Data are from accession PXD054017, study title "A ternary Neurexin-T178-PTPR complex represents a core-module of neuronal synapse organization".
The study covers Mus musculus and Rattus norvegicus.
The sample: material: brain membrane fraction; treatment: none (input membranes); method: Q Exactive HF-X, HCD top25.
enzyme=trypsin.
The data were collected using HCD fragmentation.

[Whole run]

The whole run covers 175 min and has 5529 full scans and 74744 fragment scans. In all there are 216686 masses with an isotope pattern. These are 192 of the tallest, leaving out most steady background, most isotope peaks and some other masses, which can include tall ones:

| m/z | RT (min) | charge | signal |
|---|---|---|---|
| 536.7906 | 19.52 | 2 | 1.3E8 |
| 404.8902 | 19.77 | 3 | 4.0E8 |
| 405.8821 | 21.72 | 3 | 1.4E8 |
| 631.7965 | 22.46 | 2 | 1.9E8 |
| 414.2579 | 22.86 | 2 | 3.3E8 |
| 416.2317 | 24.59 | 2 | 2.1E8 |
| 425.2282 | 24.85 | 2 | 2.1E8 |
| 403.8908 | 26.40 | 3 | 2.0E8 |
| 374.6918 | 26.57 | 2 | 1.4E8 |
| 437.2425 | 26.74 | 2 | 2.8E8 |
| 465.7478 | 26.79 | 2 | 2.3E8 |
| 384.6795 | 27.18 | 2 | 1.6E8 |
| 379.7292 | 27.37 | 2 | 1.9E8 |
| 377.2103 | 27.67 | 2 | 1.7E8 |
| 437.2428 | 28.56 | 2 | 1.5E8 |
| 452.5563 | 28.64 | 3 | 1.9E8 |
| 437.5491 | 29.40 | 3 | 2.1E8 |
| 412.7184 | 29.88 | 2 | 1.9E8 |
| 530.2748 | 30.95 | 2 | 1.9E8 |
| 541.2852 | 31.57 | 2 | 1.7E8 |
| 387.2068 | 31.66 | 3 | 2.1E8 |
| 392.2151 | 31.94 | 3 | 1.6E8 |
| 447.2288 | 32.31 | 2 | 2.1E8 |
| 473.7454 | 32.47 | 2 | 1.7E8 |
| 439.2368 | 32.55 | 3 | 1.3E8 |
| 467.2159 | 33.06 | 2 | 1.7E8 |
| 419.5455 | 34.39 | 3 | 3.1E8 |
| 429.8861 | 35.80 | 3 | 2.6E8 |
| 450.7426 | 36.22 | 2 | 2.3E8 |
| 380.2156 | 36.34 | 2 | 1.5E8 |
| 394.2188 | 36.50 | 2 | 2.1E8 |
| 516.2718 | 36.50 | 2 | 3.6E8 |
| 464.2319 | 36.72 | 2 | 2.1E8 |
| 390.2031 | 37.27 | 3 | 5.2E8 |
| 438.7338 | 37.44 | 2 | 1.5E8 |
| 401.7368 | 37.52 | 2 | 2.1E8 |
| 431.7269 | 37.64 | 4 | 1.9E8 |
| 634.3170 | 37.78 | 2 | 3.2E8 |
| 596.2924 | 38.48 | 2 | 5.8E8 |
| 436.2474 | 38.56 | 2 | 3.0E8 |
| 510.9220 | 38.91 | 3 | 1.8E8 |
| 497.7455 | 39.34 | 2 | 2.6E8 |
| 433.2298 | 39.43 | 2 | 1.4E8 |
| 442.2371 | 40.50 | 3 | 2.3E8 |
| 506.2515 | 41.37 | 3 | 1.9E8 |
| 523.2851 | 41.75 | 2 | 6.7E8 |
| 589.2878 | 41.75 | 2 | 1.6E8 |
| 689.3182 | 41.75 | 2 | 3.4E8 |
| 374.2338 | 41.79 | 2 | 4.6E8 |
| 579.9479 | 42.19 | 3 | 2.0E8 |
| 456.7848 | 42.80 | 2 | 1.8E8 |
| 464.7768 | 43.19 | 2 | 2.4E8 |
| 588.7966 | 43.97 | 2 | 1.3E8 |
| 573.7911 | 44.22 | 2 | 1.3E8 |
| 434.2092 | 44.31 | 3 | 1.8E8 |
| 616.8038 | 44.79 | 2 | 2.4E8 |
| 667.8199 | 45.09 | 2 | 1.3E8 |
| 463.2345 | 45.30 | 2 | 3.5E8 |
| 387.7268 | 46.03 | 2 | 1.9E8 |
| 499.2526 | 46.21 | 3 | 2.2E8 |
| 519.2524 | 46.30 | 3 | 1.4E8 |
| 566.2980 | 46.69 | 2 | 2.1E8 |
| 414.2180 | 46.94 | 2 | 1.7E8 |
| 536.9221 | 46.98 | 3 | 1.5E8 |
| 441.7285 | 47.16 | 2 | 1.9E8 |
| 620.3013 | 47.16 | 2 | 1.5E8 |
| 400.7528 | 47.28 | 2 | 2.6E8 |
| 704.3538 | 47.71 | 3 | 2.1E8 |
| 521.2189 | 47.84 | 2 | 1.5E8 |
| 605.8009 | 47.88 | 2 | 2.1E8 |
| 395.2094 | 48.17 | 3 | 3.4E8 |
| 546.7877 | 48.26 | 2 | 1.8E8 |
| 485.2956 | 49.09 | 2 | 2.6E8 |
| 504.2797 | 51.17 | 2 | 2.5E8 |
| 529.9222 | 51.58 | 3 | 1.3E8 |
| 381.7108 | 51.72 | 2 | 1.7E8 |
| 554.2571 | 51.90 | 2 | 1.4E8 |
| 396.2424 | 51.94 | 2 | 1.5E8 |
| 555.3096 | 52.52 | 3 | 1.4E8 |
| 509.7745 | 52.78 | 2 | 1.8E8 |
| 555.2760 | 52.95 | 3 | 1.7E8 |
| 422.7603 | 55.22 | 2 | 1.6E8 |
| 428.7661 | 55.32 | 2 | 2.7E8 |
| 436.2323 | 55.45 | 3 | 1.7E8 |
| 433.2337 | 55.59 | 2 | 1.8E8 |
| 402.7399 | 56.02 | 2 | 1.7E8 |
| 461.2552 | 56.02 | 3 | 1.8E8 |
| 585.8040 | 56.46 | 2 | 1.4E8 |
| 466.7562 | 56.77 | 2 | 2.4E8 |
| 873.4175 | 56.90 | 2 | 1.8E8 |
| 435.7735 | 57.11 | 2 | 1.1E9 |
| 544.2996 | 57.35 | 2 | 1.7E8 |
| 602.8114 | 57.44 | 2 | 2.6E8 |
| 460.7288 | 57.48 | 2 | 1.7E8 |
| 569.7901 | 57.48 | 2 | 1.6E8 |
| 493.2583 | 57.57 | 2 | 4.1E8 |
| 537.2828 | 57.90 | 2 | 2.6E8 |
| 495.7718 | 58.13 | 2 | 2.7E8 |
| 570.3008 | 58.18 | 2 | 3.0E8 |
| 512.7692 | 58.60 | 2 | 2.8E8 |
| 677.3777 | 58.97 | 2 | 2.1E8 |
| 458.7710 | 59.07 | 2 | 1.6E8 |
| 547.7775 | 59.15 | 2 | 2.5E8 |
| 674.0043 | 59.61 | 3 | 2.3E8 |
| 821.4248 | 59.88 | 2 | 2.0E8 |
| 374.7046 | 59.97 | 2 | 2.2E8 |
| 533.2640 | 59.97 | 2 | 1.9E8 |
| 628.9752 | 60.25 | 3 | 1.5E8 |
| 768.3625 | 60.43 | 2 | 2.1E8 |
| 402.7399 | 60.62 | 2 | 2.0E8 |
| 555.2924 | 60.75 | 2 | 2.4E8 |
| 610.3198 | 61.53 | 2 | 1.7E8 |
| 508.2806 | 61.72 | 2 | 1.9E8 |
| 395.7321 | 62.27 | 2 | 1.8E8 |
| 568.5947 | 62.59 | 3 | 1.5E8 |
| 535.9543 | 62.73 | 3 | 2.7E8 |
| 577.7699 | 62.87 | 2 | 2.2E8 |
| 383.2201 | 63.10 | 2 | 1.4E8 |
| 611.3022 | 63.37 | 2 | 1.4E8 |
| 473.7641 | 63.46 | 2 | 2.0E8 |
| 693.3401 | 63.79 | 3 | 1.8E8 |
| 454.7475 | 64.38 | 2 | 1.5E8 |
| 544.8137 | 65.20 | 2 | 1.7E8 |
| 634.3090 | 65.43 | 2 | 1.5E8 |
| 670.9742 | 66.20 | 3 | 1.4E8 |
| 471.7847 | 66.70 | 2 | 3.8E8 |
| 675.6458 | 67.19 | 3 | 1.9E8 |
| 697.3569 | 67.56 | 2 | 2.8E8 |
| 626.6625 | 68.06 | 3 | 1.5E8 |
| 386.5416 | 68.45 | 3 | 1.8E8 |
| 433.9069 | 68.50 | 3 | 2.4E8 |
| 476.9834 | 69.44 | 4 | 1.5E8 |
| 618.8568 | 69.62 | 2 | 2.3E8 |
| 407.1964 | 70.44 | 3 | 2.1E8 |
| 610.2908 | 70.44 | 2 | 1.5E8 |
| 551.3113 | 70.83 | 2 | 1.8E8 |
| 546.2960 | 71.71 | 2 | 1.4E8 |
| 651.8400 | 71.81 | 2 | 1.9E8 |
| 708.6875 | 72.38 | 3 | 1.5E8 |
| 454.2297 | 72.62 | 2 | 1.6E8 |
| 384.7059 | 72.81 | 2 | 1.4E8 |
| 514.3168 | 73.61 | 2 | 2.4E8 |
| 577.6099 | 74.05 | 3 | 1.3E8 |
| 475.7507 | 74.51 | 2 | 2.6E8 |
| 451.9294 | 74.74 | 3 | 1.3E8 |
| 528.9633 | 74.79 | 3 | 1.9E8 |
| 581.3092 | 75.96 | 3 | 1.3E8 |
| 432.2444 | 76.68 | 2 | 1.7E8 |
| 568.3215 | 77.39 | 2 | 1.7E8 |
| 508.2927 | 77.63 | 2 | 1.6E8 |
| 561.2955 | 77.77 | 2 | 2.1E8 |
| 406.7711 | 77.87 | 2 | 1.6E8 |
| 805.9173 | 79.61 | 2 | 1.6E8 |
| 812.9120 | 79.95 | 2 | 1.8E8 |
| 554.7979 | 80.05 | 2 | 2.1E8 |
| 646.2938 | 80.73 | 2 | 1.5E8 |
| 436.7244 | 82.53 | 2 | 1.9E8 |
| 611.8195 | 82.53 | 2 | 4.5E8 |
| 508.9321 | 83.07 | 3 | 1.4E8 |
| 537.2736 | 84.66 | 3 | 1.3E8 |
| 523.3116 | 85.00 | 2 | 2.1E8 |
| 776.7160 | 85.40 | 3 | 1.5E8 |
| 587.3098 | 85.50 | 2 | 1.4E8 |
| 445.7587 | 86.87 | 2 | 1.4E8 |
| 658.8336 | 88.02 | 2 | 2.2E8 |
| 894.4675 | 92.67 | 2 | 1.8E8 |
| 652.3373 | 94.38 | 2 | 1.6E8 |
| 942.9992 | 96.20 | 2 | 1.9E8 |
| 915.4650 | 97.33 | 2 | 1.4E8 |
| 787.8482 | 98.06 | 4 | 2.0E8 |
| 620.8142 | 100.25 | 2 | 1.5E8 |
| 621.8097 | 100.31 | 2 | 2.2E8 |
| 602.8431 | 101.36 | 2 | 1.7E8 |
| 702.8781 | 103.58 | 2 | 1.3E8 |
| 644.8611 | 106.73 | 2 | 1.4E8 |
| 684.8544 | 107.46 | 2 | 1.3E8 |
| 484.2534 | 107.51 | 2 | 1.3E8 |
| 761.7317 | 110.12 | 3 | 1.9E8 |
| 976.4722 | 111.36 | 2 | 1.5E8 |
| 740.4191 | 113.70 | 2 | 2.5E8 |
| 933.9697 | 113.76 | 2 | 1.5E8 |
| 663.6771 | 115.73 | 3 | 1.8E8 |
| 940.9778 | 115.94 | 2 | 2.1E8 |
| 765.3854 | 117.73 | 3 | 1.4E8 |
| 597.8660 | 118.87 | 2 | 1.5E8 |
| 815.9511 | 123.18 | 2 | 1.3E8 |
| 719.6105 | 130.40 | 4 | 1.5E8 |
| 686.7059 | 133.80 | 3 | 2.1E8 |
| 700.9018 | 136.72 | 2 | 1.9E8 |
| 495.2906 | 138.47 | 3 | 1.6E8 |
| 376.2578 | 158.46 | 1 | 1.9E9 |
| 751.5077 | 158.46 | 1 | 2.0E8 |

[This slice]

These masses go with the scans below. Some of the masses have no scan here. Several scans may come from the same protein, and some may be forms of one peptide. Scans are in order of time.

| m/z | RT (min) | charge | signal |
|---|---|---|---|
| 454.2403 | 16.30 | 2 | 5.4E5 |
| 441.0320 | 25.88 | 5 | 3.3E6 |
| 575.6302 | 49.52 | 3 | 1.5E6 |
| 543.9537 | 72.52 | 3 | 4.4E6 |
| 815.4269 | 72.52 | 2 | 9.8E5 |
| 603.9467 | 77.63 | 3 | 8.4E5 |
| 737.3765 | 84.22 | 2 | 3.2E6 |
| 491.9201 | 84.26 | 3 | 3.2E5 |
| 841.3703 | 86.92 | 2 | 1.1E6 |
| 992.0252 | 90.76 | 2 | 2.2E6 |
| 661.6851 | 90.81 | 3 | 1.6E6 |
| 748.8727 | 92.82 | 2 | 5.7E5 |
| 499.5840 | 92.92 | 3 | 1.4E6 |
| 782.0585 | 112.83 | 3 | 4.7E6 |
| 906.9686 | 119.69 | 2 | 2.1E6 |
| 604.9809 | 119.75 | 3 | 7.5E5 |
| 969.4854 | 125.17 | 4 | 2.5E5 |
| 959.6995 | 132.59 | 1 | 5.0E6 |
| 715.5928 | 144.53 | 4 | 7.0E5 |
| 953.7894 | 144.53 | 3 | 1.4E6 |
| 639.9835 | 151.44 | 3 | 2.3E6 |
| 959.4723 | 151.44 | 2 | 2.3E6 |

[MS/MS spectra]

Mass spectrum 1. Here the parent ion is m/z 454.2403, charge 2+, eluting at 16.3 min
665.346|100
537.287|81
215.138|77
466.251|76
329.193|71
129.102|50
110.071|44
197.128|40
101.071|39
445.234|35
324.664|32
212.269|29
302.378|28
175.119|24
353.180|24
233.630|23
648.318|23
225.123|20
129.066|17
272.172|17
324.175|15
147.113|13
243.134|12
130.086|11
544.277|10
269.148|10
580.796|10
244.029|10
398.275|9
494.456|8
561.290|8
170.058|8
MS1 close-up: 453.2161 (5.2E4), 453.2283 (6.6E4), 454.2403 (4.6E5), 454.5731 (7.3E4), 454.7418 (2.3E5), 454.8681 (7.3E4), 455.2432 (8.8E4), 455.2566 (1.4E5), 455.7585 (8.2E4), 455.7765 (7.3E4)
Ions assigned:
y1: 175.12
y2: 272.17
y3: 329.19
y4: 466.25
y4++: 233.63
y5: 537.29
y5++: 269.15
y6: 665.35
b2: 243.13
y6-NH3: 648.32
y6-NH3++: 324.66
b2-H2O: 225.12
b3-H2O: 353.18
a2: 215.14
parent-H2O++: 445.23
imm(Q): 101.07
imm(H): 110.07
Top candidate: EIQAHGPR
ID confidence: 99%

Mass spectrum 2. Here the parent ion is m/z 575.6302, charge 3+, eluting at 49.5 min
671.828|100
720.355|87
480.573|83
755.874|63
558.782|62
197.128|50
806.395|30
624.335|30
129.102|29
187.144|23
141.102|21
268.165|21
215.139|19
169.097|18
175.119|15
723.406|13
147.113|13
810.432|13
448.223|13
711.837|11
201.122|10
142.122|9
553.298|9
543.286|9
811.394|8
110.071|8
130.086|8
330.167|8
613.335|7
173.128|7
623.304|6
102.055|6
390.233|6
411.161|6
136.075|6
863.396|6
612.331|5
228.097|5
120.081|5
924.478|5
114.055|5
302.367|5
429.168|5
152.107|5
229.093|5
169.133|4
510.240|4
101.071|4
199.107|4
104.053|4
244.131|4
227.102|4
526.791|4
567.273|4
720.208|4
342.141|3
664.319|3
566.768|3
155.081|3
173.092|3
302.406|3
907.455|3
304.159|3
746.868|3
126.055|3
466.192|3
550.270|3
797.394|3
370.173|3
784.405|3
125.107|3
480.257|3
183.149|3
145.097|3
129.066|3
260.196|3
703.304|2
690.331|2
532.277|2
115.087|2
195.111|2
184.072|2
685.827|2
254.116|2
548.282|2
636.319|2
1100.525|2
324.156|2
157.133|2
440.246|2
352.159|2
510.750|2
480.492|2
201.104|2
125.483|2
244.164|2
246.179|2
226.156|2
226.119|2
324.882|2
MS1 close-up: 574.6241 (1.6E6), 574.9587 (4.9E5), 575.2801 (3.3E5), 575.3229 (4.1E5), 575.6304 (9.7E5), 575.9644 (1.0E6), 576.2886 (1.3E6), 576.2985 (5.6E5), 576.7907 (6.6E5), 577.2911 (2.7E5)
Ions assigned:
y1: 175.12
y8: 863.40
y10++: 558.78
y11++: 623.30
y12++: 671.83
y13++: 720.36
y13+++: 480.57
y14++: 755.87
y15++: 806.40
b2: 215.14
y10-NH3++: 550.27
y14-H2O++: 746.87
y15-H2O++: 797.39
b2-H2O: 197.13
b3-H2O: 268.17
a2: 187.14
internal-AP-CO: 141.10
internal-TA-CO: 145.10
internal-TA-H2O: 155.08
internal-AP: 169.10
internal-TA: 173.09
internal-PP: 195.11
internal-PE-CO: 199.11
internal-PE: 227.10
internal-PPE: 324.16
internal-PEPR: 480.26
imm(Q): 101.07
imm(E): 102.06
imm(M): 104.05
Top candidate: LTAPPEPRPSASSMQR
ID confidence: 99%

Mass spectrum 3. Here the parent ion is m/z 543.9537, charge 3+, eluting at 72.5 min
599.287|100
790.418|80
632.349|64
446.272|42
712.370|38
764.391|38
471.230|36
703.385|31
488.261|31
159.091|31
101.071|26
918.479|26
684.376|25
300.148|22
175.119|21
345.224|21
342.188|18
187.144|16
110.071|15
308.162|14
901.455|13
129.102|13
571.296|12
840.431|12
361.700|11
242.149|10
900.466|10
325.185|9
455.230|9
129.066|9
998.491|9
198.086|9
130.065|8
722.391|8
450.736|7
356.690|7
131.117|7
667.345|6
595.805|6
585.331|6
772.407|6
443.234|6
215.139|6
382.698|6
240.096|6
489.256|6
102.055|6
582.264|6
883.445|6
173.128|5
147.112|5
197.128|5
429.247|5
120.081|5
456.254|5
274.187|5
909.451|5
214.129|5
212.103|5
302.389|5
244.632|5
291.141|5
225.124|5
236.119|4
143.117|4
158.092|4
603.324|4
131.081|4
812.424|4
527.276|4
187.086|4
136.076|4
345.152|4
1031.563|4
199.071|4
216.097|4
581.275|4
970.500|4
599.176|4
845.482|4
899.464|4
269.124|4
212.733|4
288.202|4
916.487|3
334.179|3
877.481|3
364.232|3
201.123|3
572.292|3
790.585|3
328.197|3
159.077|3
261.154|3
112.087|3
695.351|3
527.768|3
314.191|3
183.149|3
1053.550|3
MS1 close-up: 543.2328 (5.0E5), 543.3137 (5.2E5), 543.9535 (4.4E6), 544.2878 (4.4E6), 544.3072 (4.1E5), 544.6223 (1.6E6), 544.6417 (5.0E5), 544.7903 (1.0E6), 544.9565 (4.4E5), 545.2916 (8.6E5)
Ions assigned:
y1: 175.12
y2: 288.20
y3: 345.22
y4: 446.27
y5: 632.35
y6: 703.39
y7: 790.42
y8: 918.48
y9: 1031.56
b2: 214.13
b3: 342.19
b4: 471.23
b4++: 236.12
b5: 599.29
b5++: 300.15
b6: 712.37
b6++: 356.69
b7: 840.43
b9: 998.49
y1-NH3: 158.09
y3-NH3: 328.20
y4-NH3: 429.25
y5-NH3++: 308.16
y7-H2O: 772.41
y8-H2O: 900.47
y8-NH3: 901.46
y8-H2O++: 450.74
b5-H2O: 581.28
b5-NH3: 582.26
b5-H2O++: 291.14
b6-NH3: 695.35
b8-H2O: 909.45
b8-H2O++: 455.23
a3: 314.19
a4: 443.23
a5: 571.30
a6: 684.38
a7: 812.42
a9: 970.50
internal-SA-CO: 131.08
internal-SA: 159.08
internal-QS-H2O: 198.09
internal-QS: 216.10
internal-QL: 242.15
internal-SAW: 345.15
imm(Q): 101.07
imm(E): 102.06
imm(R-NH3): 112.09
imm(W): 159.09
a5 iso1: 572.29
Top candidate: RGQEQLQSAWTGLR
ID confidence: 99%

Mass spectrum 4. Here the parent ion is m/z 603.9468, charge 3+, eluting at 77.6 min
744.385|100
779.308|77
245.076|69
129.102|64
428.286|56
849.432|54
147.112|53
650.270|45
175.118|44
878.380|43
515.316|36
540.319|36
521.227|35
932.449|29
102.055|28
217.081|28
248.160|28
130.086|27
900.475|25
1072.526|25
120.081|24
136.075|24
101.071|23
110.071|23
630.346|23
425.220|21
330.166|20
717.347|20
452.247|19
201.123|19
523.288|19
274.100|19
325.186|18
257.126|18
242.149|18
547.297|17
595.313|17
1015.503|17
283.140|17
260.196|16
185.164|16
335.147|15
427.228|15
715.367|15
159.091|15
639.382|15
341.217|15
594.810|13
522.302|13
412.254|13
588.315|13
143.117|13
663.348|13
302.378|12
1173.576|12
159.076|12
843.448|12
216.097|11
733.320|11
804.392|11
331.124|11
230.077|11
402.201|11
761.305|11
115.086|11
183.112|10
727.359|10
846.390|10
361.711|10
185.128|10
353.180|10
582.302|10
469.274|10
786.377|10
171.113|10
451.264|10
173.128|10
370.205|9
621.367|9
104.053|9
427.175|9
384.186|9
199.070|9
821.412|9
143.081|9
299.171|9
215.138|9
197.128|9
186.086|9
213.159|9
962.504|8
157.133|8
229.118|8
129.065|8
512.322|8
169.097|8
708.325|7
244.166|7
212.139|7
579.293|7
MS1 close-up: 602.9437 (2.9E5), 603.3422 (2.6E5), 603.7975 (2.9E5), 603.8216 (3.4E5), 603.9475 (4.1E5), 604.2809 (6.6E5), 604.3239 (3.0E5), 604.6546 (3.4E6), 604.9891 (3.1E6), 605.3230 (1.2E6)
Ions assigned:
y1: 175.12
y2: 335.15
y3: 521.23
y4: 650.27
y5: 779.31
y6: 878.38
b5: 588.32
b7: 804.39
b8: 932.45
y5-H2O: 761.31
b7-H2O: 786.38
imm(Q): 101.07
imm(E): 102.06
imm(M): 104.05
imm(W): 159.09
Top candidate: KLQSMESQVEEWC(cam)R
ID confidence: 99%

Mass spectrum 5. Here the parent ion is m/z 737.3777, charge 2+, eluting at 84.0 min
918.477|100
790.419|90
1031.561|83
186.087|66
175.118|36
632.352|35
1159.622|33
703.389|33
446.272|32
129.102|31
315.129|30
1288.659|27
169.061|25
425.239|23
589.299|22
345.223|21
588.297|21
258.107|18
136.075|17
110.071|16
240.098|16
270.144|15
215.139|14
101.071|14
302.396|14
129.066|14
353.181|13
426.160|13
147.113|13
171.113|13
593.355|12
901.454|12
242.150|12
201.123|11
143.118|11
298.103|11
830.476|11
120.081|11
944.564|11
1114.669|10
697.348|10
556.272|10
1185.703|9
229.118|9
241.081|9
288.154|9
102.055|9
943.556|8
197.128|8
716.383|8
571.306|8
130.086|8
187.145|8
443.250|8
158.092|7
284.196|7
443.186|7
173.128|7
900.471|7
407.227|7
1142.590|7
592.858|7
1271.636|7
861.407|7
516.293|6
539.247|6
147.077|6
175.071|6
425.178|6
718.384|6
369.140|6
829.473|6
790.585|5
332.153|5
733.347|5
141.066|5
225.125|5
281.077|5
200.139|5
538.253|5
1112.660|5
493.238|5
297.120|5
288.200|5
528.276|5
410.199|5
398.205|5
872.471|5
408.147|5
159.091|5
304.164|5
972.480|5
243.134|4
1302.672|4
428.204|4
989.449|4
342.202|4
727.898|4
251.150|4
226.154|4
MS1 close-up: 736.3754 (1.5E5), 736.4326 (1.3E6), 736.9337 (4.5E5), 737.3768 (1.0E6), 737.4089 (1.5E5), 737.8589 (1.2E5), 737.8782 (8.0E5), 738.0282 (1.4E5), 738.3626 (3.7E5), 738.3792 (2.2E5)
Against scan 3, this peptide measures about 156.10 Da lighter. The peaks in common include that scan's y2, y3, y4, y5, y6, y7, y8 and y9. Shifted by that mass: that scan's b3 to 186.09 (b2 here), b4 to 315.13 (b3 here), b5 to 443.19 (b4 here), b6 to 556.27 (b5 here).
Ions assigned:
y1: 175.12
y2: 288.20
y3: 345.22
y4: 446.27
y5: 632.35
y6: 703.39
y7: 790.42
y8: 918.48
y9: 1031.56
y10: 1159.62
y11: 1288.66
b2: 186.09
b3: 315.13
b4: 443.19
b5: 556.27
y8-H2O: 900.47
y8-NH3: 901.45
y10-NH3: 1142.59
y10-H2O++: 571.31
y11-NH3: 1271.64
b2-NH3: 169.06
b3-H2O: 297.12
b3-NH3: 298.10
b4-H2O: 425.18
b4-NH3: 426.16
b5-NH3: 539.25
a2: 158.09
a5: 528.28
internal-GL-CO: 143.12
internal-GL: 171.11
internal-QE-H2O: 240.10
internal-QL: 242.15
internal-QE: 258.11
imm(Q): 101.07
imm(E): 102.06
imm(W): 159.09
Top candidate: GQEQLQSAWTGLR
ID confidence: 99%
Looks chimeric with: SSIAGLLLKPTNEK [z=2] - y1 147.11, b2 175.07, b3 288.15, y5 588.30, y6 716.38, y7 829.47, y10 1112.66

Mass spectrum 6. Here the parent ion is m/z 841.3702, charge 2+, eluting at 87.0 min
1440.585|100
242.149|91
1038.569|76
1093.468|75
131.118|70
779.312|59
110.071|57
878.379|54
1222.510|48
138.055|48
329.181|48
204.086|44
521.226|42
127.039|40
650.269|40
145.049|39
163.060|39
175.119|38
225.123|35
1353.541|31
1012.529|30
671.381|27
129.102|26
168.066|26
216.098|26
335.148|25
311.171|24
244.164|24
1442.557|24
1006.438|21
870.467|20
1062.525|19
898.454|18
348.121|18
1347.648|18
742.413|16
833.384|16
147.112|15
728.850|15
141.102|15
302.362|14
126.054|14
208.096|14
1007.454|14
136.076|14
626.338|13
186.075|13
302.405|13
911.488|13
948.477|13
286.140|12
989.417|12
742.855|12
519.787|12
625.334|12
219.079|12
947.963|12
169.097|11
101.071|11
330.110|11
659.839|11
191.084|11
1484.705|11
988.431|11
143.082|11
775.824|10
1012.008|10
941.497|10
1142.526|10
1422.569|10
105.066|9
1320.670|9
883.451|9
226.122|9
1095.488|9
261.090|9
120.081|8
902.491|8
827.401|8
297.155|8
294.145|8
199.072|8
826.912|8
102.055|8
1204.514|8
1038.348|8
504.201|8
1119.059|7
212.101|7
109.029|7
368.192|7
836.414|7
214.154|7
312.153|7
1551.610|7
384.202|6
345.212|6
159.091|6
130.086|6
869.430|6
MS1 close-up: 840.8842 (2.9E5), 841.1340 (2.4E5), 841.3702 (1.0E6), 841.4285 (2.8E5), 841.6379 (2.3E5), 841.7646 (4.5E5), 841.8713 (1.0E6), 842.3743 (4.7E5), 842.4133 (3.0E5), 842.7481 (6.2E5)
Against scan 4, this peptide measures about 128.09 Da lighter. Shared peaks include that scan's y1, y2, y3, y4, y5 and y6.
Ions assigned:
y1: 175.12
y2: 335.15
y3: 521.23
y4: 650.27
y5: 779.31
y6: 878.38
y7: 1006.44
y8: 1093.47
y9: 1222.51
y10: 1353.54
y11: 1440.59
b2: 242.15
b3: 329.18
y3-NH3: 504.20
y7-H2O: 988.43
y7-NH3: 989.42
y11-H2O: 1422.57
y12-NH3: 1551.61
y12-H2O++: 775.82
b2-NH3: 225.12
b3-H2O: 311.17
b3-NH3: 312.15
a2: 214.15
internal-SME-H2O: 330.11
internal-SME: 348.12
imm(Q): 101.07
imm(E): 102.06
imm(W): 159.09
b2-NH3 iso1: 226.12
y7 iso1: 1007.45
Top candidate: LQSMESQVEEWC(cam)R
ID confidence: 99%

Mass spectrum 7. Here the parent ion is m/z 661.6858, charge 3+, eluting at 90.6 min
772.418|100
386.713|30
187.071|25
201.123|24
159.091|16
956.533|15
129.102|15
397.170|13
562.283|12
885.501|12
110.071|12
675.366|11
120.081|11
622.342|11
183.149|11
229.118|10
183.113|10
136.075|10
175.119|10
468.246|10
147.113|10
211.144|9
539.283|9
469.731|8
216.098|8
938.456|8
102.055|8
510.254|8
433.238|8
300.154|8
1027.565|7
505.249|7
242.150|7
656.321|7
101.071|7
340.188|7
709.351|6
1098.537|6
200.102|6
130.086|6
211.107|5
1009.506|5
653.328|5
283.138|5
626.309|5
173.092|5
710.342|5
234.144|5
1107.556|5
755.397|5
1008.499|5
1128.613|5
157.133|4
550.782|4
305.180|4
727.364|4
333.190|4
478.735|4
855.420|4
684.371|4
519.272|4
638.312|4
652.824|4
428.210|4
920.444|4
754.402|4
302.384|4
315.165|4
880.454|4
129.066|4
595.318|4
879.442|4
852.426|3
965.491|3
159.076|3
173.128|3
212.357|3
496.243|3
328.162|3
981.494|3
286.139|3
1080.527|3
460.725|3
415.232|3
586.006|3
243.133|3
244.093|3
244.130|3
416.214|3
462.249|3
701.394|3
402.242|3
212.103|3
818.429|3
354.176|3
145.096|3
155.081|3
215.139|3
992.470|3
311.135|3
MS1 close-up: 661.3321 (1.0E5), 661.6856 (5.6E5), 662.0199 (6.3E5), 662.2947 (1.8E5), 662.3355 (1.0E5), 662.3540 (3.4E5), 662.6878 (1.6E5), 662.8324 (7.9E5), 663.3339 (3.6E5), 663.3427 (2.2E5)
Ions assigned:
y1: 147.11
y2: 234.14
y3: 305.18
y4: 433.24
y5: 562.28
y6: 675.37
y7: 772.42
y7++: 386.71
y8: 885.50
y9: 956.53
y10: 1027.57
y11: 1128.61
b2: 229.12
b3: 286.14
b6: 656.32
b7: 727.36
b8: 855.42
b11: 1098.54
y1-H2O: 129.10
y1-NH3: 130.09
y4-H2O: 415.23
y4-NH3: 416.21
y7-H2O: 754.40
y7-NH3: 755.40
b2-H2O: 211.11
b4-H2O: 397.17
b5-H2O: 510.25
b6-H2O: 638.31
b7-H2O: 709.35
b7-NH3: 710.34
b9-H2O: 938.46
b11-H2O: 1080.53
a1: 102.06
a2: 201.12
internal-TA-CO: 145.10
internal-TA-H2O: 155.08
internal-AS: 159.08
internal-TA: 173.09
internal-LP-CO: 183.15
internal-GE: 187.07
internal-QA: 200.10
internal-LP: 211.14
internal-EL-CO: 215.14
internal-LQ: 242.15
internal-EL: 243.13
internal-TAA: 244.13
internal-GEL: 300.15
internal-QAQ: 328.16
internal-PLE: 340.19
internal-GELQ: 428.21
internal-PLEQ: 468.25
internal-PLEQA: 539.28
internal-PLEQAS: 626.31
imm(Q): 101.07
Top candidate: EVGELQAQTAALPLEQASK
ID confidence: 99%

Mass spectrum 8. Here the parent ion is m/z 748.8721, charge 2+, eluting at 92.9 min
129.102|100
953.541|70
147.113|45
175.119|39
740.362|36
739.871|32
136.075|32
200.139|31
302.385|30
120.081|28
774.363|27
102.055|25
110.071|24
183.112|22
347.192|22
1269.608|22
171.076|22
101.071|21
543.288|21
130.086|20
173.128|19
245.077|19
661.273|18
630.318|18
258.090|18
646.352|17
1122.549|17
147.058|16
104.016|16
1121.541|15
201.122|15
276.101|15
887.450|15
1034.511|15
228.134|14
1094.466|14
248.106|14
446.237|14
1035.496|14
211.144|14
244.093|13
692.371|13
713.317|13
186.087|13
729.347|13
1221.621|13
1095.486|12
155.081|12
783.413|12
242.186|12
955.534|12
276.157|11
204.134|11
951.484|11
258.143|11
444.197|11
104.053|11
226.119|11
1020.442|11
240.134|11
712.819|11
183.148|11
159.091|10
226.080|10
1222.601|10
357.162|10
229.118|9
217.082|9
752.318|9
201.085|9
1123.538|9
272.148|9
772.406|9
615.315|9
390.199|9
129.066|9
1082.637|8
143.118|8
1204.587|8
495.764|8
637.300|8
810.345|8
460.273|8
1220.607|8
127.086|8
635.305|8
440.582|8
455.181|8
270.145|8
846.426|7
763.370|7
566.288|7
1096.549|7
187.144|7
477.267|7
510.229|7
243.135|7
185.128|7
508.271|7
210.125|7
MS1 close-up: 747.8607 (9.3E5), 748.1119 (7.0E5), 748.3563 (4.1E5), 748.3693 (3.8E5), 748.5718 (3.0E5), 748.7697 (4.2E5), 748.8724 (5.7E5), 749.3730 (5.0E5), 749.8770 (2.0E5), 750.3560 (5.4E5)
Ions assigned:
y1: 147.11
y2: 276.16
y3: 347.19
y4: 460.27
y5: 646.35
y6: 783.41
y10: 1269.61
y10++: 635.31
b2: 228.13
y1-H2O: 129.10
y1-NH3: 130.09
y2-H2O: 258.14
b2-H2O: 210.13
b4-NH3: 455.18
b8-NH3: 1020.44
b8-H2O++: 510.23
a1: 101.07
a2: 200.14
parent-H2O++: 739.87
parent-NH3++: 740.36
internal-HWIA: 508.27
imm(E): 102.06
imm(H): 110.07
imm(W): 159.09
Top candidate: QVDELEHWIAEK
ID confidence: 99%

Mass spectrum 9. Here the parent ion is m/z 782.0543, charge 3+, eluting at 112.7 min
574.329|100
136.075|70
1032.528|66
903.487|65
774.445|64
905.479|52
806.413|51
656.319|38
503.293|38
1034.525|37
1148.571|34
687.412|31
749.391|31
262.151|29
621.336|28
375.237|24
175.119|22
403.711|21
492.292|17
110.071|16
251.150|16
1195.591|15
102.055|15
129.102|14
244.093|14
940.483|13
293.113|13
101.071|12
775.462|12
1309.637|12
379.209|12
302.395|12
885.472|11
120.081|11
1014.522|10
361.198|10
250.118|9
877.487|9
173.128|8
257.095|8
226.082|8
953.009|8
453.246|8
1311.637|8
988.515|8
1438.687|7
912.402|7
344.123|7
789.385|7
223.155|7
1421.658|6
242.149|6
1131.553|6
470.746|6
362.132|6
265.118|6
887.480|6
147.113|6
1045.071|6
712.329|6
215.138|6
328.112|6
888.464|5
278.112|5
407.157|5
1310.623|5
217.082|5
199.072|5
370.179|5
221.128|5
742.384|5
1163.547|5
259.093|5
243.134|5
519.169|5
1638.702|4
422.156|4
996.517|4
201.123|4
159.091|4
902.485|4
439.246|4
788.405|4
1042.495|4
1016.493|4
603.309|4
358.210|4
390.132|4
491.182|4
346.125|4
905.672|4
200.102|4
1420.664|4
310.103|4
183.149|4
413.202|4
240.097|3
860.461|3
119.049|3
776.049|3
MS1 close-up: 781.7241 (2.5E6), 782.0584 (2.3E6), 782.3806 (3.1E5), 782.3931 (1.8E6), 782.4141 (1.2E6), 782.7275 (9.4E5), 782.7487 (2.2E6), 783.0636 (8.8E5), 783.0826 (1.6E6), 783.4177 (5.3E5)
Ions assigned:
y1: 175.12
y2: 262.15
y3: 375.24
y4: 503.29
y5: 574.33
y6: 687.41
y7: 774.45
y8: 903.49
y9: 1032.53
y10: 1195.59
y11: 1309.64
y12: 1438.69
b2: 251.15
b3: 379.21
b4: 492.29
b5: 621.34
b6: 749.39
b7: 806.41
b7++: 403.71
b8: 905.48
b8++: 453.25
b9: 1034.53
b10: 1148.57
b11: 1311.64
b11++: 656.32
y3-NH3: 358.21
y8-H2O: 885.47
y9-H2O: 1014.52
y12-H2O: 1420.66
y12-NH3: 1421.66
b3-H2O: 361.20
b7-H2O: 788.41
b7-NH3: 789.39
b8-H2O: 887.48
b8-NH3: 888.46
b10-NH3: 1131.55
b12-NH3++: 712.33
a2: 223.16
a8: 877.49
parent-NH3+++: 776.05
internal-SI-CO: 173.13
internal-ES-H2O: 199.07
internal-AQ: 200.10
internal-SI: 201.12
internal-LE-CO: 215.14
internal-ES: 217.08
internal-EN-H2O: 226.08
internal-LQ: 242.15
internal-LE: 243.13
internal-EN: 244.09
internal-NY-CO: 250.12
internal-EE: 259.09
internal-YE-CO: 265.12
internal-NY: 278.11
internal-YE: 293.11
internal-EES-H2O: 328.11
internal-EES: 346.13
internal-ENY: 407.16
internal-YEE: 422.16
imm(Q): 101.07
imm(E): 102.06
imm(H): 110.07
imm(Y): 136.08
y7 iso1: 775.46
y11 iso1: 1310.62
Top candidate: HLQLEQGVENYEESIAQLSR as its M+1 isotope
ID confidence: 90%

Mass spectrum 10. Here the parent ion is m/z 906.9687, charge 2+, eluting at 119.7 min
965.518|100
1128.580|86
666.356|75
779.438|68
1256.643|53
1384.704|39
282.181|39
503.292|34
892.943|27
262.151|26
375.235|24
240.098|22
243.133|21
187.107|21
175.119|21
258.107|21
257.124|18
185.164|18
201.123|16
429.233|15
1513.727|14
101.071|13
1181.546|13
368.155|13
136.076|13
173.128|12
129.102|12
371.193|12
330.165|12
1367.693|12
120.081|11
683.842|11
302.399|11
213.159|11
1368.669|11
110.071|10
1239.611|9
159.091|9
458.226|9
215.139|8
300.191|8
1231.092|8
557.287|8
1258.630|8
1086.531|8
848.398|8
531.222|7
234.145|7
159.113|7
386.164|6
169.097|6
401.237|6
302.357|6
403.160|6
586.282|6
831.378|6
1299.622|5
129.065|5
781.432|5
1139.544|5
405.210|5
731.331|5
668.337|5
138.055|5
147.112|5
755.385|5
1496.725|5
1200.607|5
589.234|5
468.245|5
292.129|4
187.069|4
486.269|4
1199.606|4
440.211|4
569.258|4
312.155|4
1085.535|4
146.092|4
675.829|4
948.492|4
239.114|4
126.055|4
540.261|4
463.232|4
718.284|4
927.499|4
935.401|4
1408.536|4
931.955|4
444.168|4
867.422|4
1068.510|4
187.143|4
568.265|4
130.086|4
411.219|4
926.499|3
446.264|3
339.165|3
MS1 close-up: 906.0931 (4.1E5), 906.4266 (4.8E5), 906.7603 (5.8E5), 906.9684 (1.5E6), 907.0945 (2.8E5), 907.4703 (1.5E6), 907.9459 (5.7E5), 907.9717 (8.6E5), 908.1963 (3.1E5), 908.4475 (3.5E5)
Ions assigned:
y1: 175.12
y2: 262.15
y3: 375.24
y4: 503.29
y5: 666.36
y6: 779.44
y7: 965.52
y8: 1128.58
y9: 1256.64
y10: 1384.70
y11: 1513.73
b2: 187.11
b3: 300.19
b4: 429.23
b5: 557.29
y4-NH3: 486.27
y7-NH3: 948.49
y9-NH3: 1239.61
y10-H2O++: 683.84
y11-NH3: 1496.73
b2-H2O: 169.10
b3-H2O: 282.18
b4-H2O: 411.22
b5-NH3: 540.26
b7-NH3: 831.38
a2: 159.11
a4: 401.24
internal-SL-CO: 173.13
internal-SL: 201.12
internal-LE-CO: 215.14
internal-EQ-H2O: 240.10
internal-LE: 243.13
internal-QQ: 257.12
internal-EQ: 258.11
internal-QY: 292.13
internal-SLE-H2O: 312.16
internal-SLE: 330.17
internal-EQQ-H2O: 368.16
internal-LEQ: 371.19
internal-EQQ: 386.16
internal-LYQ: 405.21
internal-SLEQ: 458.23
internal-YWL: 463.23
imm(Q): 101.07
imm(Y): 136.08
imm(W): 159.09
Top candidate: VSLEQQYWLYQLSR
ID confidence: 99%
Looks chimeric with: ADQELMTYSHDNIIC(cam)GITSVSFSK [z=3] - y1 147.11, b2 187.07, y2 234.15, b4 444.17, y4 468.25, y7 755.39, y10 1085.54

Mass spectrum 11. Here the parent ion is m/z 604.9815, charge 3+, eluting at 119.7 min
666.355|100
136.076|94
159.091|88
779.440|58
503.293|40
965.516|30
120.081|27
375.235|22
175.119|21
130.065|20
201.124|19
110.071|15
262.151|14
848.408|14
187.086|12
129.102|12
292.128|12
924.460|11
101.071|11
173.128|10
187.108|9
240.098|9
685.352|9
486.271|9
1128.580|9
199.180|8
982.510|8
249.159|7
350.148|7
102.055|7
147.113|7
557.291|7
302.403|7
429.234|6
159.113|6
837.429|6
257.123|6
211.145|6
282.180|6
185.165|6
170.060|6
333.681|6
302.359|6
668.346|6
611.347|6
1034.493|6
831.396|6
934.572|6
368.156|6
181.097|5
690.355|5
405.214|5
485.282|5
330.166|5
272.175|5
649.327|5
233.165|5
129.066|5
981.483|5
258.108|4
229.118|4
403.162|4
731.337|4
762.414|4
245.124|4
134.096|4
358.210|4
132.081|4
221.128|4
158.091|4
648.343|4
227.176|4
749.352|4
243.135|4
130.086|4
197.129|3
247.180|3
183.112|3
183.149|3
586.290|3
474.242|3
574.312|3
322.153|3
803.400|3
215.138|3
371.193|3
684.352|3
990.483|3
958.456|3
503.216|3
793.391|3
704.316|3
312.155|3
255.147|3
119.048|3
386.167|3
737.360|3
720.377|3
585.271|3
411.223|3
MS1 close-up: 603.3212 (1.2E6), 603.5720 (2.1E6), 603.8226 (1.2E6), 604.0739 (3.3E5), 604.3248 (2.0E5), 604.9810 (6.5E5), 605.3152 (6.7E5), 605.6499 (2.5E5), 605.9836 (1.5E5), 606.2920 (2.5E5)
The same neutral mass as scan 10, at another charge and at about the same time. The peaks in common include that scan's y1, y2, y3, y4, y5, y6, y7 and y8.
Ions assigned:
y1: 175.12
y2: 262.15
y3: 375.24
y4: 503.29
y5: 666.36
y5++: 333.68
y6: 779.44
y7: 965.52
y8: 1128.58
b2: 187.11
b4: 429.23
b5: 557.29
b6: 685.35
b7: 848.41
b8: 1034.49
y1-NH3: 158.09
y2-NH3: 245.12
y3-NH3: 358.21
y4-H2O: 485.28
y4-NH3: 486.27
y5-H2O: 648.34
y5-NH3: 649.33
y6-NH3: 762.41
b3-H2O: 282.18
b4-H2O: 411.22
a2: 159.11
internal-SL-CO: 173.13
internal-SL-H2O: 183.11
internal-SL: 201.12
internal-LE-CO: 215.14
internal-EQ-H2O: 240.10
internal-LE: 243.14
internal-QQ: 257.12
internal-EQ: 258.11
internal-QY: 292.13
internal-SLE-H2O: 312.16
internal-YW-CO: 322.15
internal-SLE: 330.17
internal-YW: 350.15
internal-EQQ-H2O: 368.16
internal-LEQ: 371.19
internal-EQQ: 386.17
internal-LYQ: 405.21
imm(Q): 101.07
imm(E): 102.06
imm(Y): 136.08
imm(W): 159.09
Top candidate: VSLEQQYWLYQLSR
ID confidence: 99%

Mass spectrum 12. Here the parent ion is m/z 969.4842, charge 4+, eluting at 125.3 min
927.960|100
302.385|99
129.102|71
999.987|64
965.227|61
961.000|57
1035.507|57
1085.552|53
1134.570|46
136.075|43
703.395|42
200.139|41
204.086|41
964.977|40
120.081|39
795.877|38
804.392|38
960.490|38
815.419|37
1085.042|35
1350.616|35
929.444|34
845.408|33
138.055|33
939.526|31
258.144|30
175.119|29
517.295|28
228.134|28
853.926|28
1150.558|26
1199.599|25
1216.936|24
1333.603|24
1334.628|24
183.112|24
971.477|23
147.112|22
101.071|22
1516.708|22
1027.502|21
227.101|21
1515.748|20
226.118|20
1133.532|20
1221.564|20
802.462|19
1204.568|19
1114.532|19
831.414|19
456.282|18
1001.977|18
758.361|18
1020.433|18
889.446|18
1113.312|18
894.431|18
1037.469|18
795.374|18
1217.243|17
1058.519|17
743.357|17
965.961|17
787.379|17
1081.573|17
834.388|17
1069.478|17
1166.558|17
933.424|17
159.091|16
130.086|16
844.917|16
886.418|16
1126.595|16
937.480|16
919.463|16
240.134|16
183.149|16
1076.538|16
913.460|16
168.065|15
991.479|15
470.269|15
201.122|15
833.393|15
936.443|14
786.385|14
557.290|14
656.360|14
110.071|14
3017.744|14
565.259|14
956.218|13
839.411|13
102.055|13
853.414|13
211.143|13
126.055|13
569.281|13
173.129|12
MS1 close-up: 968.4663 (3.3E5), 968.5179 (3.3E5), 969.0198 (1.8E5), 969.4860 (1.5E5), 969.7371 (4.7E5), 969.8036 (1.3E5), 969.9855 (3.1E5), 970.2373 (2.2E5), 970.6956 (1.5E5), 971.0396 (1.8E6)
Ions assigned:
y1: 147.11
y4: 517.30
y6: 703.40
y7: 802.46
y8: 939.53
y8++: 470.27
y13: 1515.75
y13++: 758.36
y16++: 927.96
y17++: 971.48
y18++: 999.99
y19++: 1035.51
y20++: 1085.04
y21++: 1134.57
b2: 228.13
b8: 1037.47
b9: 1150.56
b10: 1221.56
b11: 1350.62
b13++: 804.39
b14++: 853.93
b21+++: 787.38
b25+++: 936.44
y1-H2O: 129.10
y1-NH3: 130.09
y2-H2O: 258.14
y16-NH3++: 919.46
y18-NH3++: 991.48
y20-NH3++: 1076.54
b7-H2O: 833.39
b8-NH3: 1020.43
b9-NH3: 1133.53
b10-NH3: 1204.57
b11-NH3: 1333.60
b13-H2O++: 795.37
b13-NH3++: 795.88
b14-H2O++: 844.92
b14-NH3++: 845.41
b15-H2O++: 894.43
b18-H2O++: 1001.98
a1: 101.07
a2: 200.14
parent-H2O++++: 964.98
parent-NH3++++: 965.23
internal-PE: 227.10
internal-KEVV: 456.28
imm(E): 102.06
imm(H): 110.07
imm(F): 120.08
imm(W): 159.09
y20++ iso1: 1085.55
b11-NH3 iso1: 1334.63
Top candidate: QVDELEHWIAEKEVVAGSPELGQDFEHVSVLQEK
ID confidence: 99%

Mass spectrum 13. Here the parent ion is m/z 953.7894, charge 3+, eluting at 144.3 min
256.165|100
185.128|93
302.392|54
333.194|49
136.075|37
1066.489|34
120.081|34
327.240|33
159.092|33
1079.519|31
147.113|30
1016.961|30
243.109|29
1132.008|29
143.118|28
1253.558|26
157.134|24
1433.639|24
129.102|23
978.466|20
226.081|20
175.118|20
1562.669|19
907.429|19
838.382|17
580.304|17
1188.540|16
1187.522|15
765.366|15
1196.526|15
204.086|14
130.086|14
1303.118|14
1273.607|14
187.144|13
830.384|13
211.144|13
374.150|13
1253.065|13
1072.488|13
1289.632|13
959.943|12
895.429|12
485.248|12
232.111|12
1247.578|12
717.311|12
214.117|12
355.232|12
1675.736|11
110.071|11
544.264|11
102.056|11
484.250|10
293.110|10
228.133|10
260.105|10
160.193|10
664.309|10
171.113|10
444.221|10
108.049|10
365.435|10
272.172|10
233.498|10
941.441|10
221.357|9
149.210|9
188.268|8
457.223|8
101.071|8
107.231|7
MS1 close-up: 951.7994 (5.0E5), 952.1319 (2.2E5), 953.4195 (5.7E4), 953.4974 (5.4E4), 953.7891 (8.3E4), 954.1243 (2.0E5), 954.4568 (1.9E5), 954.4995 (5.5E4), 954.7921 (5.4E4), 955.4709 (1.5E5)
Ions assigned:
y1: 147.11
y2: 333.19
y5: 664.31
y6: 765.37
y8: 907.43
y9: 978.47
y10: 1079.52
y12: 1273.61
y13: 1433.64
y13++: 717.31
y14: 1562.67
y15: 1675.74
y15++: 838.38
y18++: 1016.96
y19++: 1066.49
y20++: 1132.01
y22++: 1253.07
b2: 185.13
b3: 256.17
b4: 355.23
b17++: 941.44
y1-H2O: 129.10
y1-NH3: 130.09
y3-H2O: 444.22
y21-NH3++: 1187.52
b6-NH3: 580.30
a2: 157.13
a4: 327.24
internal-AV-CO: 143.12
internal-AV: 171.11
internal-VN: 214.12
internal-QM-CO: 232.11
internal-NQ: 243.11
internal-QM: 260.11
internal-NQM: 374.15
internal-VDEL: 457.22
imm(Q): 101.07
imm(E): 102.06
imm(H): 110.07
imm(W): 159.09
y22++ iso1: 1253.56
Top candidate: LAAVNQMVDELIEC(cam)GHTAAATMAEWK
ID confidence: 99%

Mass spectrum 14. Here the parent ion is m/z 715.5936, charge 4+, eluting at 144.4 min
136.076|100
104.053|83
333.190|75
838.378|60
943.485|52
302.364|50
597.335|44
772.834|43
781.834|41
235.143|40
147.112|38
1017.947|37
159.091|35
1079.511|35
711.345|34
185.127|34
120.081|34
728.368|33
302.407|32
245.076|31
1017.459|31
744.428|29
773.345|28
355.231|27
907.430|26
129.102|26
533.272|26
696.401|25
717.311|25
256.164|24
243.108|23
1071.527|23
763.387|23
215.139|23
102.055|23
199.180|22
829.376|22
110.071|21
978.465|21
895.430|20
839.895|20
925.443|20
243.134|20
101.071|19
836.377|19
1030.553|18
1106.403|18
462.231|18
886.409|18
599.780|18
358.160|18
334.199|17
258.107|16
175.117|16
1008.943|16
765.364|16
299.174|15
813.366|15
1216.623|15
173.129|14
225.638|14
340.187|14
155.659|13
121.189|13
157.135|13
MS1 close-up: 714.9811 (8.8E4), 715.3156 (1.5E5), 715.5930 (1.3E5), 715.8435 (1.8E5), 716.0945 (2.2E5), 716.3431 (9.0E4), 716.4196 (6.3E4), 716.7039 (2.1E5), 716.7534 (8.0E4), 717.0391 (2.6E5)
The same neutral mass as scan 13, at another charge and at about the same time. Recurring here: that scan's y1, y2, y6, y8, y9, y10, y13++ and y15++.
Ions assigned:
y1: 147.11
y2: 333.19
y3: 462.23
y4: 533.27
y6: 765.36
y7: 836.38
y8: 907.43
y9: 978.47
y10: 1079.51
y13++: 717.31
y14++: 781.83
y15++: 838.38
b2: 185.13
b3: 256.16
b4: 355.23
b6: 597.34
b7: 728.37
b10: 1071.53
y1-H2O: 129.10
y11-H2O++: 599.78
y14-H2O++: 772.83
y15-H2O++: 829.38
y16-NH3++: 886.41
b9-NH3: 925.44
a2: 157.14
internal-EL-CO: 215.14
internal-NQ: 243.11
internal-EL: 243.13
internal-DE: 245.08
internal-DEL: 358.16
imm(Q): 101.07
imm(E): 102.06
imm(M): 104.05
imm(H): 110.07
imm(W): 159.09
y2 iso1: 334.20
y14-H2O++ iso1: 773.35
Top candidate: LAAVNQMVDELIEC(cam)GHTAAATMAEWK
ID confidence: 99%

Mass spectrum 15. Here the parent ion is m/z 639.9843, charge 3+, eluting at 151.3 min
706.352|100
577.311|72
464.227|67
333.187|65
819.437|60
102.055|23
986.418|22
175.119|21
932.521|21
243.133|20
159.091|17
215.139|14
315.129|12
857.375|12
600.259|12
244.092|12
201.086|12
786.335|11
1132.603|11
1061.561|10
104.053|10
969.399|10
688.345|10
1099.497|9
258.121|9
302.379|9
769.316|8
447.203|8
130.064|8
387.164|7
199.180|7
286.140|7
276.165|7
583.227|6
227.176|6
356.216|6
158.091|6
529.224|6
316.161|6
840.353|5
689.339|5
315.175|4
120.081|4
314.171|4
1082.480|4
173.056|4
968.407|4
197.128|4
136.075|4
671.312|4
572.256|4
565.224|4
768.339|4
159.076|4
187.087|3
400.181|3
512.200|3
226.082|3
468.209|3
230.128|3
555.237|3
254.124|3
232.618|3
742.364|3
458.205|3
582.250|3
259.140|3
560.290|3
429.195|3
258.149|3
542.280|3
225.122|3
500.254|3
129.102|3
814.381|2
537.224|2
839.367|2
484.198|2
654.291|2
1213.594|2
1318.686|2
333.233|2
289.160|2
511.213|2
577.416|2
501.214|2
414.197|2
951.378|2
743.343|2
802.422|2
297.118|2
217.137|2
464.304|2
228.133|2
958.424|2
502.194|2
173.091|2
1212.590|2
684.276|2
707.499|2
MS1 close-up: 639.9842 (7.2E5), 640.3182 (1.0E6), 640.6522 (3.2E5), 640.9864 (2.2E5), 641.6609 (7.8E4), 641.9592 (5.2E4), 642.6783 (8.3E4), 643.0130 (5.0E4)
Ions assigned:
y1: 175.12
y2: 276.17
y3: 333.19
y4: 464.23
y4++: 232.62
y5: 577.31
y5++: 289.16
y6: 706.35
y7: 819.44
y8: 932.52
y9: 1061.56
y10: 1132.60
y11: 1318.69
b2: 173.06
b3: 286.14
b4: 400.18
b5: 529.22
b6: 600.26
b7: 786.34
b8: 857.38
b9: 986.42
b10: 1099.50
b11: 1212.59
y1-NH3: 158.09
y2-NH3: 259.14
y3-H2O: 315.18
y3-NH3: 316.16
y4-NH3: 447.20
y5-NH3: 560.29
y6-H2O: 688.35
b5-H2O: 511.21
b5-NH3: 512.20
b6-H2O: 582.25
b6-NH3: 583.23
b7-H2O: 768.34
b7-NH3: 769.32
b8-H2O: 839.37
b8-NH3: 840.35
b9-H2O: 968.41
b9-NH3: 969.40
b10-NH3: 1082.48
a9: 958.42
internal-GT: 159.08
internal-EA-CO: 173.09
internal-LL-CO: 199.18
internal-EA: 201.09
internal-EL-CO: 215.14
internal-EL-H2O: 225.12
internal-NE-H2O: 226.08
internal-LL: 227.18
internal-LN: 228.13
internal-AW-CO: 230.13
internal-EL: 243.13
internal-NE: 244.09
internal-AW: 258.12
internal-NEA-H2O: 297.12
internal-AEL: 314.17
internal-NEA: 315.13
internal-ELL: 356.22
internal-EAW: 387.16
internal-GLNE: 414.20
internal-EAWA: 458.21
internal-WAEL: 500.25
internal-NEAW: 501.21
imm(E): 102.06
imm(M): 104.05
imm(W): 159.09
y6-H2O iso1: 689.34
b11 iso1: 1213.59
Top candidate: DGLNEAWAELLELMGTR
ID confidence: 99%

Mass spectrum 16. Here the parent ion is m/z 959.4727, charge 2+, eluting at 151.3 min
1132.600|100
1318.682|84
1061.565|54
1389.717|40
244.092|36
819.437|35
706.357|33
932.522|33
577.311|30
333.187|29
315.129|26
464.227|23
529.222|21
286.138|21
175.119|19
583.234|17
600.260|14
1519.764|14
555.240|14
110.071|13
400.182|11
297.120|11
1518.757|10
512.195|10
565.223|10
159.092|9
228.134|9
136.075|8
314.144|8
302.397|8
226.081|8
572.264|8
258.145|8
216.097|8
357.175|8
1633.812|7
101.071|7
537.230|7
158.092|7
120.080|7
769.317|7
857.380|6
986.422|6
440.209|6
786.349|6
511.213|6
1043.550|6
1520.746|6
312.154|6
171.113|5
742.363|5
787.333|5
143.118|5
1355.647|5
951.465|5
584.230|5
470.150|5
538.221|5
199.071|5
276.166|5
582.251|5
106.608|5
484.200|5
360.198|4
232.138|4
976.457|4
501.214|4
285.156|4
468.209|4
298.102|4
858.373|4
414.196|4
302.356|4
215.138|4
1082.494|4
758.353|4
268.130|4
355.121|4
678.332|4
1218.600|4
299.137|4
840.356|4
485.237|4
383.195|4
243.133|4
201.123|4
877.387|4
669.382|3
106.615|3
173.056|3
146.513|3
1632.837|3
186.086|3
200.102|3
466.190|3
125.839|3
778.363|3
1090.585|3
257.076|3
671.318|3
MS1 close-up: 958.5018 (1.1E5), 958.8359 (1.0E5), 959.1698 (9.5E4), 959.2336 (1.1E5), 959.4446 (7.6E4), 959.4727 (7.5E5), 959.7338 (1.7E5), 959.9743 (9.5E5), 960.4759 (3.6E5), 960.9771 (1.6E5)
The same neutral mass as scan 15, in a different charge state and at about the same time. Recurring here: scan 15's y4, y5, y6, y7, y8, y9, y10 and y11.
Ions assigned:
y1: 175.12
y2: 276.17
y3: 333.19
y4: 464.23
y5: 577.31
y6: 706.36
y7: 819.44
y8: 932.52
y9: 1061.57
y10: 1132.60
y11: 1318.68
y12: 1389.72
y13: 1518.76
b2: 173.06
b3: 286.14
b4: 400.18
b5: 529.22
b6: 600.26
b8: 857.38
b9: 986.42
y1-NH3: 158.09
y9-H2O: 1043.55
b3-H2O: 268.13
b5-H2O: 511.21
b5-NH3: 512.20
b6-H2O: 582.25
b6-NH3: 583.23
b7-NH3: 769.32
b8-NH3: 840.36
a3: 258.15
a6: 572.26
internal-GL-CO: 143.12
internal-GL: 171.11
internal-EL-CO: 215.14
internal-NE-CO: 216.10
internal-NE-H2O: 226.08
internal-LN: 228.13
internal-EL: 243.13
internal-NE: 244.09
internal-GLN: 285.16
internal-NEA-H2O: 297.12
internal-NEA: 315.13
internal-LNE: 357.18
internal-GLNE: 414.20
internal-NEAW: 501.21
imm(W): 159.09
b6-NH3 iso1: 584.23
b8 iso1: 858.37
y13 iso1: 1519.76
y13 iso2: 1520.75
Top candidate: DGLNEAWAELLELMGTR
ID confidence: 99%
Looks chimeric with: NAQAPAHPSAHLEEDTVVAVLNTIHEIVSDSLDNAR [z=4] - b2 186.09, b3 314.14, y3 360.20, y8 877.39, y9 976.46, y11 1218.60, y12 1355.65

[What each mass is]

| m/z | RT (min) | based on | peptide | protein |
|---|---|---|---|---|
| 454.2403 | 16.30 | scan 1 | EIQAHGPR | Sptbn4 |
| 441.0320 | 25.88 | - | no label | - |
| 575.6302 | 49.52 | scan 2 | LTAPPEPRPSASSMQR | Sptbn4 |
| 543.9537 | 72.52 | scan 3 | RGQEQLQSAWTGLR | Sptbn4 |
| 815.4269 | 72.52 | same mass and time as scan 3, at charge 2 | RGQEQLQSAWTGLR | Sptbn4 |
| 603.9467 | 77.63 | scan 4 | KLQSMESQVEEWC(cam)R | Sptbn4 |
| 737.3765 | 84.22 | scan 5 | GQEQLQSAWTGLR | Sptbn4 |
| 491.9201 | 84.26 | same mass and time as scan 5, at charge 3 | GQEQLQSAWTGLR | Sptbn4 |
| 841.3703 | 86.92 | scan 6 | LQSMESQVEEWC(cam)R | Sptbn4 |
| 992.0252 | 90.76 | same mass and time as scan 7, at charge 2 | EVGELQAQTAALPLEQASK | Sptbn4 |
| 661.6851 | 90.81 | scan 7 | EVGELQAQTAALPLEQASK | Sptbn4 |
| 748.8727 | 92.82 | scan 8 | QVDELEHWIAEK | Sptbn4 |
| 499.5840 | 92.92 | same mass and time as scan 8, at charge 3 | QVDELEHWIAEK | Sptbn4 |
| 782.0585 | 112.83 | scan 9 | HLQLEQGVENYEESIAQLSR as its M+1 isotope | Sptbn4 |
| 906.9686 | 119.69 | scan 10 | VSLEQQYWLYQLSR | Sptbn4 |
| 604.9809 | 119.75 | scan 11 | VSLEQQYWLYQLSR | Sptbn4 |
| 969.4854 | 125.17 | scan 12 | QVDELEHWIAEKEVVAGSPELGQDFEHVSVLQEK | Sptbn4 |
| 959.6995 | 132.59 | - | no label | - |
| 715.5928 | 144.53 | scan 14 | LAAVNQMVDELIEC(cam)GHTAAATMAEWK | Sptbn4 |
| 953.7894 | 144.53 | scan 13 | LAAVNQMVDELIEC(cam)GHTAAATMAEWK | Sptbn4 |
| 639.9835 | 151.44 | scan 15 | DGLNEAWAELLELMGTR | Sptbn4 |
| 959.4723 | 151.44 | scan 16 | DGLNEAWAELLELMGTR | Sptbn4 |

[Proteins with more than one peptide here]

- Scans 1, 2, 3, 4, 5, 6, 7, 8, 9, 10, 11, 12, 13, 14, 15 and 16: 13 peptides of Spectrin beta chain (Sptbn4, E9PX29). These scans cover residues 1447-1479, 1559-1566, 1590-1603, 1659-1678, 1717-1764, 1780-1822 and 1856-1871 of its 2561 residues.